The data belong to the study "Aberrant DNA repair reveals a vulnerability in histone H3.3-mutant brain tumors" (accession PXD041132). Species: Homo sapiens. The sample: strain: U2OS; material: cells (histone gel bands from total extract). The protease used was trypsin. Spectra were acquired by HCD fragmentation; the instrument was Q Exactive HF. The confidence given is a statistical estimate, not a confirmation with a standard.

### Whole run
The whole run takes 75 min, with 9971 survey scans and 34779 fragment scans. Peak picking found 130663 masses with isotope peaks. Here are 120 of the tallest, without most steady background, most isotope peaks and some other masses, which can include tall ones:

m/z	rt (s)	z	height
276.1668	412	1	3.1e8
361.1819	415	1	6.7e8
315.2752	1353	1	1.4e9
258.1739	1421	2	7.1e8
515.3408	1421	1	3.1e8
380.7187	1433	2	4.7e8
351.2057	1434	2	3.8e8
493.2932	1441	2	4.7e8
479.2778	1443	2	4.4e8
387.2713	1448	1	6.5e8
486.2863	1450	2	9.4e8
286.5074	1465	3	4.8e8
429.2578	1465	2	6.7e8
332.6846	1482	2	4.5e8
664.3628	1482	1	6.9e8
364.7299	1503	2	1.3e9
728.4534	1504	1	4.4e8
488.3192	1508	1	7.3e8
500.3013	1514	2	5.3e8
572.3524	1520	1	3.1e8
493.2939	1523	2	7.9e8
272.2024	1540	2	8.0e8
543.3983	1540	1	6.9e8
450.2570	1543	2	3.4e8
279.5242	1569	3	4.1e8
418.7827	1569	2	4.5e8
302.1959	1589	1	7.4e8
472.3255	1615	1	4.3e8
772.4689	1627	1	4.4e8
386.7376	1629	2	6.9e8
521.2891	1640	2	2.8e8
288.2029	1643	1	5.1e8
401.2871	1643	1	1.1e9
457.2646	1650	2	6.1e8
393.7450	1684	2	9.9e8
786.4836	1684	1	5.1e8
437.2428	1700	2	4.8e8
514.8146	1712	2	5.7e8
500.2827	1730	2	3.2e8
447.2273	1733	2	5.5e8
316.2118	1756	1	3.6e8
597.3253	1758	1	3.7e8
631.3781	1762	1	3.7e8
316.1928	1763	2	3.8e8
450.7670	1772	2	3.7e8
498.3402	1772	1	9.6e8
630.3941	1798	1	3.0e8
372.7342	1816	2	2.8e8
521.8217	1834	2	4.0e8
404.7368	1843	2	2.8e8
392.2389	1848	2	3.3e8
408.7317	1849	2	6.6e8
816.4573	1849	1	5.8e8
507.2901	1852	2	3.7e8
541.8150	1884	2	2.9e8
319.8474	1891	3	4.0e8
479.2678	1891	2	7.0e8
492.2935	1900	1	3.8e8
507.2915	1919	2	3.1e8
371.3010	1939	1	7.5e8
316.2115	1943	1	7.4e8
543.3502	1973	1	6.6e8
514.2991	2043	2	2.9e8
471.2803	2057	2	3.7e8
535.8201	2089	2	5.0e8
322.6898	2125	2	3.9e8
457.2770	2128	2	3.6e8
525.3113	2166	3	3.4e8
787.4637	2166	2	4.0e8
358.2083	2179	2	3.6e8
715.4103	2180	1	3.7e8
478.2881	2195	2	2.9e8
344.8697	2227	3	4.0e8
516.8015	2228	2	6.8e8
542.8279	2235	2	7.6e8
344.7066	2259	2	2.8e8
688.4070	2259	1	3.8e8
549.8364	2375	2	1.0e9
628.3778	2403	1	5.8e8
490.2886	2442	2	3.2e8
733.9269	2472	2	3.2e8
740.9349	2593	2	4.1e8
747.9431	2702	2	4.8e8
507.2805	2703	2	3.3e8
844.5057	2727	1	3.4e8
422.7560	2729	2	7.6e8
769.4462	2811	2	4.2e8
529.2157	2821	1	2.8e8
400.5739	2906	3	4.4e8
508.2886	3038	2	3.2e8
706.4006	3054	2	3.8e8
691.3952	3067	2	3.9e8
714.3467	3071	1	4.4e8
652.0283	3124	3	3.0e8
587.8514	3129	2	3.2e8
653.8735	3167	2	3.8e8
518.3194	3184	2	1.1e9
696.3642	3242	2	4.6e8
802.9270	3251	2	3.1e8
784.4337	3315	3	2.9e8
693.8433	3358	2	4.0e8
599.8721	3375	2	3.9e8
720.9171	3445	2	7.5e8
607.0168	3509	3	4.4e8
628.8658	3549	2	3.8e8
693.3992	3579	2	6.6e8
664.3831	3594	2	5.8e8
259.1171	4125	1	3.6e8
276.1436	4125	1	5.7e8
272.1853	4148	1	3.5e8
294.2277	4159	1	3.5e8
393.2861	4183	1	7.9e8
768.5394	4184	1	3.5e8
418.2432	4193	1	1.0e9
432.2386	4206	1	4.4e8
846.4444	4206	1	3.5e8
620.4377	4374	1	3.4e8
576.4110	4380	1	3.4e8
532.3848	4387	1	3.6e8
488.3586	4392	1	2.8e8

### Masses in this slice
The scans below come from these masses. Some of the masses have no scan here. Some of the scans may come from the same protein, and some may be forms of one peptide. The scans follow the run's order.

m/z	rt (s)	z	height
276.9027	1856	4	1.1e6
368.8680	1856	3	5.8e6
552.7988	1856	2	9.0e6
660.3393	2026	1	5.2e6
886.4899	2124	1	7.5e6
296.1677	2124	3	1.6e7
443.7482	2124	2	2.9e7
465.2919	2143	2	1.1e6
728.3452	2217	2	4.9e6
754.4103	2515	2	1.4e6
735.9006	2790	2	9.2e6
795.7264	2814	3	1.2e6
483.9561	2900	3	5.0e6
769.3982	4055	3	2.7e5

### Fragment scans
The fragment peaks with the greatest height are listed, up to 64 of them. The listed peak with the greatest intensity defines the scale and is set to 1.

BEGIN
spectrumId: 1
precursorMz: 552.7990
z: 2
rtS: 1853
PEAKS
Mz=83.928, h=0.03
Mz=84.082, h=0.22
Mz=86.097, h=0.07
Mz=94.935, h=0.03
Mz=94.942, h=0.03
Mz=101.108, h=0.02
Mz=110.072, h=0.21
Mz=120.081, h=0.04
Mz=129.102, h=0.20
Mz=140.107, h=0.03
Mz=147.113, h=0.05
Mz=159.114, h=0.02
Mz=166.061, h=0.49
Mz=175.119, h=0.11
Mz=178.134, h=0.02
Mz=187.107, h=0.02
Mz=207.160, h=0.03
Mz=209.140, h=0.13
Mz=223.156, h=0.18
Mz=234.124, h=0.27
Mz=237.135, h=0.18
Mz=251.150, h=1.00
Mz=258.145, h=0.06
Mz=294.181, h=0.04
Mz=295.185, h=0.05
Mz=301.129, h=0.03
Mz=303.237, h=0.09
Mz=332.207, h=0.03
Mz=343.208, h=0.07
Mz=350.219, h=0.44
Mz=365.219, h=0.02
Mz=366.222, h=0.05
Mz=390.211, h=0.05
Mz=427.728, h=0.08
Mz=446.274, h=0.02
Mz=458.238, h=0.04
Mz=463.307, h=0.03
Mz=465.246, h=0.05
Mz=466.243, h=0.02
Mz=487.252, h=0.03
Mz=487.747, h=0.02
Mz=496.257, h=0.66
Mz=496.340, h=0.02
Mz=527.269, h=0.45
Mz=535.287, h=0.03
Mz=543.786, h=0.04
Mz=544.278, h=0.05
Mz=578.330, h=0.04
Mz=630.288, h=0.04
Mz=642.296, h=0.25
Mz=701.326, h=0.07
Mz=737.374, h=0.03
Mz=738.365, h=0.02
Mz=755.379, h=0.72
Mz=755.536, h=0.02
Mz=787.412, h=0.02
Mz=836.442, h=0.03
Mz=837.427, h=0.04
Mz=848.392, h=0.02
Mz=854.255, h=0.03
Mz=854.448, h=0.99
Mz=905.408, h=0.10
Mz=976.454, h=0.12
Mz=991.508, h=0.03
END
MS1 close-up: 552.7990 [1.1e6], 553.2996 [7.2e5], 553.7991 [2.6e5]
Proposed sequence: IHVIDHSGAR
Conf.: 0.99
From: Tubulin-folding cofactor B (TBCB, Q99426)
Fragment annotation: 86.10 is imm. L/I, 110.07 is imm. H, 175.12 is y1, 209.14 is int HV-CO, 223.16 is a2, 237.14 is int HV, 251.15 is b2, 332.21 is b3-H2O, 350.22 is b3, 390.21 is y4, 427.73 is y8++, 463.31 is b4, 465.25 is int HVID, 487.25 is y9-H2O++, 487.75 is y9-NH3++, 496.26 is y9++, 527.27 is y5, 578.33 is b5, 642.30 is y6, 737.37 is y7-H2O, 755.38 is y7, 836.44 is y8-H2O, 837.43 is y8-NH3, 854.45 is y8, 991.51 is y9

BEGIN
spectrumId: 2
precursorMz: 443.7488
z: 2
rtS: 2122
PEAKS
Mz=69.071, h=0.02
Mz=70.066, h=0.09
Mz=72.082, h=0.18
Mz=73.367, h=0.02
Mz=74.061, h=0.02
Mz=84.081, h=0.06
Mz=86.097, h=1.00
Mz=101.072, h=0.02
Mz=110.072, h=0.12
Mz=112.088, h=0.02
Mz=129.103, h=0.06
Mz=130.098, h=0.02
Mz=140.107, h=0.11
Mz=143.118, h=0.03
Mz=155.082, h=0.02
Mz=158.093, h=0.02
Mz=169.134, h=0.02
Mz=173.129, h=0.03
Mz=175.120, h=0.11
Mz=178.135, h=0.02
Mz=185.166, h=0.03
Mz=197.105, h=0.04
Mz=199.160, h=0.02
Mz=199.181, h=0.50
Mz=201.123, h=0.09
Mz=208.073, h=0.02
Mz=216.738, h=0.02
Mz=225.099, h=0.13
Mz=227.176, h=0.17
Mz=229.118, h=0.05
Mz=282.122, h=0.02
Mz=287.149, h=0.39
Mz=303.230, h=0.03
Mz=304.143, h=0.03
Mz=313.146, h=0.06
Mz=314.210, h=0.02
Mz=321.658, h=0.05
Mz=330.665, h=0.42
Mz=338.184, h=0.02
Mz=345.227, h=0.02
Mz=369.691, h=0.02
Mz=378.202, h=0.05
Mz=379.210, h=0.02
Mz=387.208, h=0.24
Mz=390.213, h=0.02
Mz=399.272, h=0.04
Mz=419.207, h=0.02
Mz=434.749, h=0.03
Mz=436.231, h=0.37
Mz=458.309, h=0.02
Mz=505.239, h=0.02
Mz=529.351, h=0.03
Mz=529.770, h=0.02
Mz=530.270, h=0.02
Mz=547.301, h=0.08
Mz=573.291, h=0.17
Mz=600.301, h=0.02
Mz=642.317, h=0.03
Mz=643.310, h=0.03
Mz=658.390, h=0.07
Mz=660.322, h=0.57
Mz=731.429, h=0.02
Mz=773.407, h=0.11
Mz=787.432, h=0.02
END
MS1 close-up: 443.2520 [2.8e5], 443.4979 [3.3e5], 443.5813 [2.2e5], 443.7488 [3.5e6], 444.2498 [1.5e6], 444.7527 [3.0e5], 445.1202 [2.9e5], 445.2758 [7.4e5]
Proposed sequence: ILSHGGFR
Conf.: 0.99
From: Interleukin enhancer-binding factor 2 (ILF2, Q12905)
Fragment annotation: 86.10 is imm. L/I, 110.07 is imm. H, 112.09 is imm. R-NH3, 158.09 is y1-NH3, 173.13 is int LS-CO, 175.12 is y1, 197.11 is int SH-CO, 199.18 is a2, 201.12 is int LS, 225.10 is int SH, 227.18 is b2, 282.12 is int SHG, 287.15 is y5++, 314.21 is b3, 321.66 is y6-H2O++, 330.67 is y6++, 338.18 is int LSH, 378.20 is y7-H2O++, 379.21 is y3, 387.21 is y7++, 419.21 is y4-NH3, 436.23 is y4, 547.30 is b6-H2O, 573.29 is y5, 642.32 is y6-H2O, 660.32 is y6, 773.41 is y7

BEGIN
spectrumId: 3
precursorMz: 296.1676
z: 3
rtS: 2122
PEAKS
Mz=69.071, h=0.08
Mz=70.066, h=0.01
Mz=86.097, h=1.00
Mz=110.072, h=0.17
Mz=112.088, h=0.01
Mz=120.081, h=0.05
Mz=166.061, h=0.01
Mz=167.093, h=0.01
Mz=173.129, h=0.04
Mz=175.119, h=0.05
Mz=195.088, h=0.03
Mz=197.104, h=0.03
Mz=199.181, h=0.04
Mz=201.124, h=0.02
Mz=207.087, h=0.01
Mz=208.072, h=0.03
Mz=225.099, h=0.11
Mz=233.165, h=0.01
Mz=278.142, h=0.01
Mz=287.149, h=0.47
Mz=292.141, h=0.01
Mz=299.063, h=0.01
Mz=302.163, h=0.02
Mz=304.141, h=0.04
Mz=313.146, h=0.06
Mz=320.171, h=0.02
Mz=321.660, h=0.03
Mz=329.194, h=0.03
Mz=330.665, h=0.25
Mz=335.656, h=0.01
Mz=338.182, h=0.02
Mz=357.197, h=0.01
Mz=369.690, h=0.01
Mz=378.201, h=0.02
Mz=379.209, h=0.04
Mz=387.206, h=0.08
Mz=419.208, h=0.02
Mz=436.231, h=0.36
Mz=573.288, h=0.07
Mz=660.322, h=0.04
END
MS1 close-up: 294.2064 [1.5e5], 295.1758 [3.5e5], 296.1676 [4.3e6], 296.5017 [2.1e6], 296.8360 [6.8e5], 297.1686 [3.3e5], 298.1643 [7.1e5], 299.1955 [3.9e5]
The same neutral mass as scan 2, in a different charge state and at about the same time. The peaks in common include that scan's y1, y3, y4, y5, y5++, y6, y6++ and y7++.
Proposed sequence: ILSHGGFR
Conf.: 0.99
From: Interleukin enhancer-binding factor 2 (ILF2, Q12905)
Fragment annotation: 86.10 is imm. L/I, 110.07 is imm. H, 112.09 is imm. R-NH3, 120.08 is imm. F, 167.09 is int HG-CO, 173.13 is int LS-CO, 175.12 is y1, 195.09 is int HG, 197.10 is int SH-CO, 199.18 is a2, 201.12 is int LS, 207.09 is int SH-H2O, 225.10 is int SH, 287.15 is y5++, 320.17 is int LSH-H2O, 321.66 is y6-H2O++, 330.67 is y6++, 338.18 is int LSH, 378.20 is y7-H2O++, 379.21 is y3, 387.21 is y7++, 419.21 is y4-NH3, 436.23 is y4, 573.29 is y5, 660.32 is y6

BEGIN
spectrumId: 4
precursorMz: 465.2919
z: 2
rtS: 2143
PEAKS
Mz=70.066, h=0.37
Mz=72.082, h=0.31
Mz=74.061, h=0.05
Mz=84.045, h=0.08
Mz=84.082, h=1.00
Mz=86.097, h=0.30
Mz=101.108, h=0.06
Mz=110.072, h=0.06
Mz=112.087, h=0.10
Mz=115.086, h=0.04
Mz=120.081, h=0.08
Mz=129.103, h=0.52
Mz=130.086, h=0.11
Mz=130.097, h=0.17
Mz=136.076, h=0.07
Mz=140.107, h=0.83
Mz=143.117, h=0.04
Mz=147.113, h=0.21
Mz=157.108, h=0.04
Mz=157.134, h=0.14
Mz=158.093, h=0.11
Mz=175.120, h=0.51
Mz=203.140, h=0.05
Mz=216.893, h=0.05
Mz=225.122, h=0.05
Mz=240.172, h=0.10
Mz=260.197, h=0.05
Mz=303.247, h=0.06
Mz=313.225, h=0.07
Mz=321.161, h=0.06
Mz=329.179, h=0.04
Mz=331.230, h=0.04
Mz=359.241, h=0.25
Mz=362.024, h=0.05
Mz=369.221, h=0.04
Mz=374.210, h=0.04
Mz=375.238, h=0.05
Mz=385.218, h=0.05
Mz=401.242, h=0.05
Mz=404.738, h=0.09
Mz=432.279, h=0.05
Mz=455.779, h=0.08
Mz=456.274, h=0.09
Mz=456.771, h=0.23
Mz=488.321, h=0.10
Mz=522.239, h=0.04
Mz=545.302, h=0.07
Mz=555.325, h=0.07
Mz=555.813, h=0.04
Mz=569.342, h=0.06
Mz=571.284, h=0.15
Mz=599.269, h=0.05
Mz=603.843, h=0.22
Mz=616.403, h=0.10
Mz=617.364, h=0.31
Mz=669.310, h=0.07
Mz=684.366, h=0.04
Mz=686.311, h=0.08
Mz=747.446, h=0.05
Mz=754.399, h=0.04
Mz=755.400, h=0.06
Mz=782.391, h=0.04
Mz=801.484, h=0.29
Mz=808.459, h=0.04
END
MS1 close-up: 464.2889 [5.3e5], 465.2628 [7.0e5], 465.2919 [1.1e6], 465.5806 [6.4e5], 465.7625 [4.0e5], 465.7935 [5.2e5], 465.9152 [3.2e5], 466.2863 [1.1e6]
Proposed sequence: KK(prop)EITVR
Conf.: 0.90
From: Probable ATP-dependent RNA helicase DDX17 (DDX17, Q92841)
Fragment annotation: 72.08 is imm. V, 74.06 is imm. T, 84.05 is imm. E-H2O, 84.08 is imm. K-NH3, 86.10 is imm. L/I, 101.11 is a1, 112.09 is imm. R-NH3, 157.11 is y1-H2O, 158.09 is y1-NH3, 175.12 is y1, 313.23 is b2, 375.24 is y3, 401.24 is y6++, 488.32 is y4, 617.36 is y5, 801.48 is y6

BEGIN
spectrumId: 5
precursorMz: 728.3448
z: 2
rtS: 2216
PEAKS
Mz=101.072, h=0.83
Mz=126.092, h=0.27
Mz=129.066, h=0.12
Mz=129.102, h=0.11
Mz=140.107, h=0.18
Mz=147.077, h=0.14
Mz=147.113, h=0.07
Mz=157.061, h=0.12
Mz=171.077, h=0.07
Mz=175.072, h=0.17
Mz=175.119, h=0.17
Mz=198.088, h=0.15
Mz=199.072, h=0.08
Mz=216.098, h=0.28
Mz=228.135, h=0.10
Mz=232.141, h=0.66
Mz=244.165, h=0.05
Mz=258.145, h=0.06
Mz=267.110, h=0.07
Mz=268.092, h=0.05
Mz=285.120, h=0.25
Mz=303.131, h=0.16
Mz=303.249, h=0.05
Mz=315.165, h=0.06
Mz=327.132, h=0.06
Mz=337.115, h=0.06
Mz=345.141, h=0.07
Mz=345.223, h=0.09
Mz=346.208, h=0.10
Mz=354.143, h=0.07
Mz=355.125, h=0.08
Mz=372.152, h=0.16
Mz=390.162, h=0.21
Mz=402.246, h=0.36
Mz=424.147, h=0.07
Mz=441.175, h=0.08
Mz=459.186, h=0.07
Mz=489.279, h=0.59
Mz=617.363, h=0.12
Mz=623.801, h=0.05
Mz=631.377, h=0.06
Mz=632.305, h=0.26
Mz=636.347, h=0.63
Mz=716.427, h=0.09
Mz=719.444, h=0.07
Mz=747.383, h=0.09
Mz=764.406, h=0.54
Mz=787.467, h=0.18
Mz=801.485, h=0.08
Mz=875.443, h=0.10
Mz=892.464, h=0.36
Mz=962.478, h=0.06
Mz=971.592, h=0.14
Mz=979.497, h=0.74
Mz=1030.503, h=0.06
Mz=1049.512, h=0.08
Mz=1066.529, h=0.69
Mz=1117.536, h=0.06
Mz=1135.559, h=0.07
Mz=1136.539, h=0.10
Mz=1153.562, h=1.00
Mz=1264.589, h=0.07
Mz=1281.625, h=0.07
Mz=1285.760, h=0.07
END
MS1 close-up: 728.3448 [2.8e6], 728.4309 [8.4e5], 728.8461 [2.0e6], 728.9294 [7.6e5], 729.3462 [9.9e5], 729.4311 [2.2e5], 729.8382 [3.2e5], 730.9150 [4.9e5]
Proposed sequence: SSQSSSQQFSGIGR
Conf.: 0.99
From: Probable ATP-dependent RNA helicase DDX17 (DDX17, Q92841)
Fragment annotation: 101.07 is imm. Q, 147.08 is a2, 157.06 is b2-H2O, 175.07 is b2, 175.12 is y1, 198.09 is int SQ-H2O, 216.10 is int SQ, 228.14 is int GIG, 232.14 is y2, 258.15 is int SGI, 285.12 is b3-H2O, 303.13 is b3, 315.17 is int SGIG, 345.22 is y3, 372.15 is b4-H2O, 390.16 is b4, 402.25 is y4, 459.19 is b5-H2O, 489.28 is y5, 632.31 is y12-H2O++, 636.35 is y6, 747.38 is y7-NH3, 764.41 is y7, 875.44 is y8-NH3, 892.46 is y8, 962.48 is y9-NH3, 979.50 is y9, 1049.51 is y10-NH3, 1066.53 is y10, 1135.56 is y11-H2O, 1136.54 is y11-NH3, 1153.56 is y11, 1264.59 is y12-NH3, 1281.63 is y12

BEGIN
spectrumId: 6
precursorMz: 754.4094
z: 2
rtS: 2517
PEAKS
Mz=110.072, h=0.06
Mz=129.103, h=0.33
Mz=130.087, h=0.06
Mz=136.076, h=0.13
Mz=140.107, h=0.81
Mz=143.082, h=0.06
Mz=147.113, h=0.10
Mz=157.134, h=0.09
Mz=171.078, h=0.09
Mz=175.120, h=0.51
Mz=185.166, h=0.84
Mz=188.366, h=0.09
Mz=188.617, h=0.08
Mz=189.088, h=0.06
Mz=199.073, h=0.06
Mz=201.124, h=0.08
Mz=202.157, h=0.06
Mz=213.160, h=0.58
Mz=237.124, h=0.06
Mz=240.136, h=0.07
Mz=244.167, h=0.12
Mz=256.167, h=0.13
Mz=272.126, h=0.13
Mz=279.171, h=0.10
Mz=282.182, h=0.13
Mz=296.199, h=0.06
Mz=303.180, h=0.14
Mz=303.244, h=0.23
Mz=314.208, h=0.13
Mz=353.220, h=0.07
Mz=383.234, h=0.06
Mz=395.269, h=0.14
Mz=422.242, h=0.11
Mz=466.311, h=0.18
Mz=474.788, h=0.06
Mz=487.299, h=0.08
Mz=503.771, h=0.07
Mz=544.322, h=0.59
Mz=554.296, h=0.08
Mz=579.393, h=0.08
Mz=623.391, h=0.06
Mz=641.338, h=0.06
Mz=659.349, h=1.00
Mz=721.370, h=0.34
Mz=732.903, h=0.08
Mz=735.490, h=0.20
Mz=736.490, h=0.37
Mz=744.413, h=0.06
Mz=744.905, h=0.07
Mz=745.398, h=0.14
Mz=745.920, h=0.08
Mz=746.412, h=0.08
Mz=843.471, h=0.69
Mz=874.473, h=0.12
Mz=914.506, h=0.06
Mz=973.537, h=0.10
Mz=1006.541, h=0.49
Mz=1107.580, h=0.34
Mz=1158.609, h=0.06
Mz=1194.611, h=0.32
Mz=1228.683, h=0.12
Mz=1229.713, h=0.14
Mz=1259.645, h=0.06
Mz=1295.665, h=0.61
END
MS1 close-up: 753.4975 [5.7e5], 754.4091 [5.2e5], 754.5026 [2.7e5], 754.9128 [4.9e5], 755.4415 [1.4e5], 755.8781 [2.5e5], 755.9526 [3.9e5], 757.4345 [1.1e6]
Proposed sequence: IVTSTYK(prop)DGK(prop)GAR
Conf.: 0.90
From: Cathepsin Z (CTSZ, Q9UBR2)
Fragment annotation: 136.08 is imm. Y, 171.08 is int TS-H2O, 175.12 is y1, 185.17 is a2, 189.09 is int TS, 201.12 is int VT, 213.16 is b2, 296.20 is b3-H2O, 303.18 is y3, 314.21 is b3, 383.23 is b4-H2O, 422.24 is y7++, 487.30 is y4, 503.77 is y8++, 544.32 is y5, 554.30 is y9++, 641.34 is y6-H2O, 659.35 is y6, 843.47 is y7, 1006.54 is y8, 1107.58 is y9, 1194.61 is y10, 1295.67 is y11

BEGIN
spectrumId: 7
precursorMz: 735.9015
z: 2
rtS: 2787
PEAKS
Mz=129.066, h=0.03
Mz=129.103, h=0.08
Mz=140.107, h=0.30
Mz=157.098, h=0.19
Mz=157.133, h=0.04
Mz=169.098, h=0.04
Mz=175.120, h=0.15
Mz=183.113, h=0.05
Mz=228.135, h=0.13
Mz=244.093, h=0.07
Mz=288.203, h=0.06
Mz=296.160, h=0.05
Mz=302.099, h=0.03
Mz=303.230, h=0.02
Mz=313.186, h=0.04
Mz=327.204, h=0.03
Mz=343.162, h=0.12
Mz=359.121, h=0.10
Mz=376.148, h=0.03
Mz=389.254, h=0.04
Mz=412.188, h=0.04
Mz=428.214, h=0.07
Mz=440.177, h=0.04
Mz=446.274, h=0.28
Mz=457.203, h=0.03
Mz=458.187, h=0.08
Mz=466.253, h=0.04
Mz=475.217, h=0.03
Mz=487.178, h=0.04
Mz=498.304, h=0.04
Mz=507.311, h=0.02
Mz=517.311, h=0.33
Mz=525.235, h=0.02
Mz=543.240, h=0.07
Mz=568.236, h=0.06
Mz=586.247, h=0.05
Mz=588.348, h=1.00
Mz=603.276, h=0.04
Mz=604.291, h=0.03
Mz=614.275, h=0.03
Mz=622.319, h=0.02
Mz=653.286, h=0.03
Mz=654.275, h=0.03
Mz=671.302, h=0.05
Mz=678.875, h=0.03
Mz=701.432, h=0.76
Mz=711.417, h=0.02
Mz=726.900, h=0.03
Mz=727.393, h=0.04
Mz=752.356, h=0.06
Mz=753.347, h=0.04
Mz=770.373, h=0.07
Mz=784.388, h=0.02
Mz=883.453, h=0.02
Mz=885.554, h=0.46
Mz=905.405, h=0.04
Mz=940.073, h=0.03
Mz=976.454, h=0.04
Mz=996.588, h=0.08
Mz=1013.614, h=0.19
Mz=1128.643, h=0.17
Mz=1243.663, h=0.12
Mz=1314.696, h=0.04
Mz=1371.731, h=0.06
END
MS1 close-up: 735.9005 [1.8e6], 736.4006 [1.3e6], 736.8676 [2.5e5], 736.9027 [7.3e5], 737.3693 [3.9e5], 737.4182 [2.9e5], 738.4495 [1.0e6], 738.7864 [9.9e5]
Proposed sequence: VGADDQK(prop)IAAGTLR
Conf.: 0.90
From: Diphthine methyl ester synthase (DPH5, Q9H2P9)
Fragment annotation: 129.07 is int GA, 129.10 is a2, 157.10 is b2, 175.12 is y1, 228.14 is b3, 244.09 is int DQ, 288.20 is y2, 302.10 is int ADD, 313.19 is int QK(prop), 343.16 is b4, 359.12 is int DDQ, 389.25 is y3, 428.21 is int DQK(prop), 440.18 is b5-H2O, 446.27 is y4, 458.19 is b5, 498.30 is y9-H2O++, 507.31 is y9++, 517.31 is y5, 543.24 is int DDQK(prop), 568.24 is b6-H2O, 586.25 is b6, 588.35 is y6, 701.43 is y7, 726.90 is prec-H2O++, 727.39 is prec-NH3++, 752.36 is b7-H2O, 753.35 is b7-NH3, 770.37 is b7, 883.45 is b8, 885.55 is y8, 996.59 is y9-NH3, 1013.61 is y9, 1128.64 is y10, 1243.66 is y11, 1314.70 is y12, 1371.73 is y13

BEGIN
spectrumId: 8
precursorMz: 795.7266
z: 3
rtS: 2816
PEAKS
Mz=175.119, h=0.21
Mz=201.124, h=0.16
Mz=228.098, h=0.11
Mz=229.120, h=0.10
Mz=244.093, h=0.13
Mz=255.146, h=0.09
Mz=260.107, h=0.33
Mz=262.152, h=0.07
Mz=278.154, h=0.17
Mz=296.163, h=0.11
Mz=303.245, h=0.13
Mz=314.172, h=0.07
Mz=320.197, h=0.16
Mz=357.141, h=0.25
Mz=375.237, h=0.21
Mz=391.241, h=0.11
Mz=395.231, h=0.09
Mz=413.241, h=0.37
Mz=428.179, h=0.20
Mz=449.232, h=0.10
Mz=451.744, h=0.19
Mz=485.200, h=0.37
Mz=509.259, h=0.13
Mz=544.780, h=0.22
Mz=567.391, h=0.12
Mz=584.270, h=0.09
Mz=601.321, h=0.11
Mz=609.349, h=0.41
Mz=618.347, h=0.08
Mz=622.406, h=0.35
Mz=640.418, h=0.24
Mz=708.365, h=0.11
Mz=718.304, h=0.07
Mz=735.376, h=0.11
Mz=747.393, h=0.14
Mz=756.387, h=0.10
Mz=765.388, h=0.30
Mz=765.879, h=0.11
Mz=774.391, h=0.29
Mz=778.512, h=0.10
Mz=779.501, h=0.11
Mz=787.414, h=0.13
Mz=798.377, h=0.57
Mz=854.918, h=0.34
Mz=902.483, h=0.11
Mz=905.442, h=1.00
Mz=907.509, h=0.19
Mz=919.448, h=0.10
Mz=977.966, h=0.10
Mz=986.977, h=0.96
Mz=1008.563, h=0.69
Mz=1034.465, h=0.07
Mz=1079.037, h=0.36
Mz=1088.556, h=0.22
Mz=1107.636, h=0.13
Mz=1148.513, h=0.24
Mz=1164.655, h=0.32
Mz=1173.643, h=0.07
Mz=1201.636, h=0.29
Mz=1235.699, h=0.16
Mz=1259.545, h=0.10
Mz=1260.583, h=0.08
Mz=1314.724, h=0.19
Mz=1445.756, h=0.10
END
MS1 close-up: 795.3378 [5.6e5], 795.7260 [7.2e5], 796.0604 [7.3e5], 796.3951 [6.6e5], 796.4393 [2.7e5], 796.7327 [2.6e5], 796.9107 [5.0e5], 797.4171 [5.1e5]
Proposed sequence: VEK(prop)YTISQEAYDQRQDTVR
Conf.: 0.90
From: Tubulin-folding cofactor B (TBCB, Q99426)
Fragment annotation: 175.12 is y1, 201.12 is a2, 229.12 is b2, 375.24 is y3, 395.23 is b3-H2O, 413.24 is b3, 451.74 is y7++, 509.26 is y8++, 798.38 is y13++, 854.92 is y14++, 902.48 is y7, 905.44 is y15++, 977.97 is y16-H2O++, 986.98 is y16++, 1079.04 is y17++

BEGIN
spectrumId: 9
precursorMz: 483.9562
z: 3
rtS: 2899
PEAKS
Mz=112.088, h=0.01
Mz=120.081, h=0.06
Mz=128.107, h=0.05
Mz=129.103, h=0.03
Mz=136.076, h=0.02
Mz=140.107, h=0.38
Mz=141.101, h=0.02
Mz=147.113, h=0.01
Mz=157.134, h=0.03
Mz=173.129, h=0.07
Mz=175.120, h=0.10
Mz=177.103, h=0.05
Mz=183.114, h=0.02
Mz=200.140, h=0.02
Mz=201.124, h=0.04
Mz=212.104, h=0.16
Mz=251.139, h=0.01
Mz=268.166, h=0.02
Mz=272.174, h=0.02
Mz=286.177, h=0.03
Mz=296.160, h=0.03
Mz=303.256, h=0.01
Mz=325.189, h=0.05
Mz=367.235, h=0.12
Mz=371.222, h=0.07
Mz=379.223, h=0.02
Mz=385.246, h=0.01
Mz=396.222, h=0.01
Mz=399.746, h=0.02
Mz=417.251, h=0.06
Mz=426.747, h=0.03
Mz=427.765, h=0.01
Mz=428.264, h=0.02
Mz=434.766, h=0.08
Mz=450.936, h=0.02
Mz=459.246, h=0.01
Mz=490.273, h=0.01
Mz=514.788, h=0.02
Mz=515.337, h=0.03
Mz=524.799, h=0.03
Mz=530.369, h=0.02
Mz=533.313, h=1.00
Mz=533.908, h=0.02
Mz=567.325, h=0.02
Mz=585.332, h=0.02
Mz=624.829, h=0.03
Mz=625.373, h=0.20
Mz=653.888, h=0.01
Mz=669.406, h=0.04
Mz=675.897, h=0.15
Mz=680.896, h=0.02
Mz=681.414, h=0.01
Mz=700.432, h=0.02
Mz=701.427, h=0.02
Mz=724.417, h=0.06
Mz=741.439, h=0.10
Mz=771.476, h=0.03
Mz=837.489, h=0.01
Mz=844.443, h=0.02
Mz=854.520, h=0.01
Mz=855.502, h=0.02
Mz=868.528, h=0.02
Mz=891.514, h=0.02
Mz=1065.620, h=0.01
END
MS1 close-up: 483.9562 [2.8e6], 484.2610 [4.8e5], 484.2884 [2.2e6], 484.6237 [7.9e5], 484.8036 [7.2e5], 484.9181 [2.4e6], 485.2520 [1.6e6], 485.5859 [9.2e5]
Proposed sequence: VTK(prop)PNIPEAIRR
Conf.: 0.90
From: Erlin-2 (ERLIN2, O94905)
Fragment annotation: 112.09 is imm. R-NH3, 173.13 is a2, 175.12 is y1, 183.11 is b2-H2O, 201.12 is b2, 212.10 is int PN, 268.17 is int TK(prop)-H2O, 286.18 is int TK(prop), 325.19 is int PNI, 367.24 is b3-H2O, 371.22 is y6++, 385.25 is b3, 396.22 is int K(prop)PN, 417.25 is y10+++, 427.77 is y7++, 450.94 is y11+++, 524.80 is y9-NH3++, 533.31 is y9++, 567.33 is int PEAIR, 625.37 is y10++, 675.90 is y11++, 724.42 is y6-NH3, 741.44 is y6, 837.49 is y7-NH3, 854.52 is y7, 1065.62 is y9

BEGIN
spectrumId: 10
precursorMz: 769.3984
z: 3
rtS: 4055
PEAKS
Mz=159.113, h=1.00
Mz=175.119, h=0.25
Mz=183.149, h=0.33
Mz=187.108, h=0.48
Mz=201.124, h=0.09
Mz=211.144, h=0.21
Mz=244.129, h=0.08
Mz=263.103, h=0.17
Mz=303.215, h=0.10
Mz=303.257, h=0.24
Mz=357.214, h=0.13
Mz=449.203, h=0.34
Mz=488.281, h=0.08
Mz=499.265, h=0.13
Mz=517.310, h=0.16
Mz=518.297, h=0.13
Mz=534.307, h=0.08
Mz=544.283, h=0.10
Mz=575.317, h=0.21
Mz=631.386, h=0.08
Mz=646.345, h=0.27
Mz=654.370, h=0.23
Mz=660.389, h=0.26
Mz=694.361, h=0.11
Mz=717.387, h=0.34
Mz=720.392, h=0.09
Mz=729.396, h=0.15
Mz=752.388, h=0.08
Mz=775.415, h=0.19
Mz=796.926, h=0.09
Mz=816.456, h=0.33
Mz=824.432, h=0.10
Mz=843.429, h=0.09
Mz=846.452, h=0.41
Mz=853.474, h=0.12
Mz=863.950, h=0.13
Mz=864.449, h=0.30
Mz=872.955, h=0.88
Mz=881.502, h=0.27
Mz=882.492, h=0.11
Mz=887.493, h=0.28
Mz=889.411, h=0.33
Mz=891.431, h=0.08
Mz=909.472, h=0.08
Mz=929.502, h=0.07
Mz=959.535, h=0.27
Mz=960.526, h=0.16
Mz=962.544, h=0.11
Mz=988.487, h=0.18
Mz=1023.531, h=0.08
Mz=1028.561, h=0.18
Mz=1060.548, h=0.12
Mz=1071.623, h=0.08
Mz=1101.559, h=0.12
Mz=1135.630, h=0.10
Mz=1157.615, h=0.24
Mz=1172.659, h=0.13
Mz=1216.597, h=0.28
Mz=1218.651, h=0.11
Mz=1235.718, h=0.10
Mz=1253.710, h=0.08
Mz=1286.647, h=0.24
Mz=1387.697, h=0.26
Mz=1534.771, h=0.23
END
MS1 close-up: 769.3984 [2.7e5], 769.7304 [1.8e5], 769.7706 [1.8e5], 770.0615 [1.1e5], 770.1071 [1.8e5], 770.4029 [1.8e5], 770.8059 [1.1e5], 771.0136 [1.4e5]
Proposed sequence: SVFDIPIFTEEFLNHSK(prop)AR
Conf.: 0.85
Runners-up: other (prob. 0.15)
From: High mobility group protein 20A (HMG20A, Q9NP66)
Fragment annotation: 159.11 is a2, 175.12 is y1, 183.15 is int IP-CO, 187.11 is b2, 211.14 is int IP, 263.10 is int FD, 449.20 is b4, 517.31 is y4, 544.28 is b5-H2O, 654.37 is y5, 694.36 is y11++, 824.43 is y13++, 863.95 is y14-H2O++, 864.45 is y14-NH3++, 872.96 is y14++, 881.50 is y7, 929.50 is y15++, 1028.56 is y8, 1060.55 is y17++, 1101.56 is y18-NH3++, 1157.62 is y9, 1286.65 is y10, 1387.70 is y11, 1534.77 is y12

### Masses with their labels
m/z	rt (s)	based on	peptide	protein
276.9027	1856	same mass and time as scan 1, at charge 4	IHVIDHSGAR	TBCB
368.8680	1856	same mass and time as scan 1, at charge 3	IHVIDHSGAR	TBCB
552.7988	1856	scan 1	IHVIDHSGAR	TBCB
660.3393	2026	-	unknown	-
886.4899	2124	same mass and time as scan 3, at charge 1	ILSHGGFR	ILF2
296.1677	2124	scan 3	ILSHGGFR	ILF2
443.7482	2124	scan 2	ILSHGGFR	ILF2
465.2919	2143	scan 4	KK(prop)EITVR	DDX17
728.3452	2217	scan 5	SSQSSSQQFSGIGR	DDX17
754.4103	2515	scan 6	IVTSTYK(prop)DGK(prop)GAR	CTSZ
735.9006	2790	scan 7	VGADDQK(prop)IAAGTLR	DPH5
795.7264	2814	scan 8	VEK(prop)YTISQEAYDQRQDTVR	TBCB
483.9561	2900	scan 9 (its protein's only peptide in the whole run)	VTK(prop)PNIPEAIRR	ERLIN2 (rests on one peptide)
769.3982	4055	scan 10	SVFDIPIFTEEFLNHSK(prop)AR	HMG20A

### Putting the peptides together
- Scans 1 and 8: 2 peptides of Tubulin-folding cofactor B (TBCB, Q99426). These scans cover residues 85-94 and 104-122 of its 244 residues.
- Scans 4 and 5: 2 peptides of Probable ATP-dependent RNA helicase DDX17 (DDX17, Q92841). These scans cover residues 155-161 and 671-684 of its 729 residues.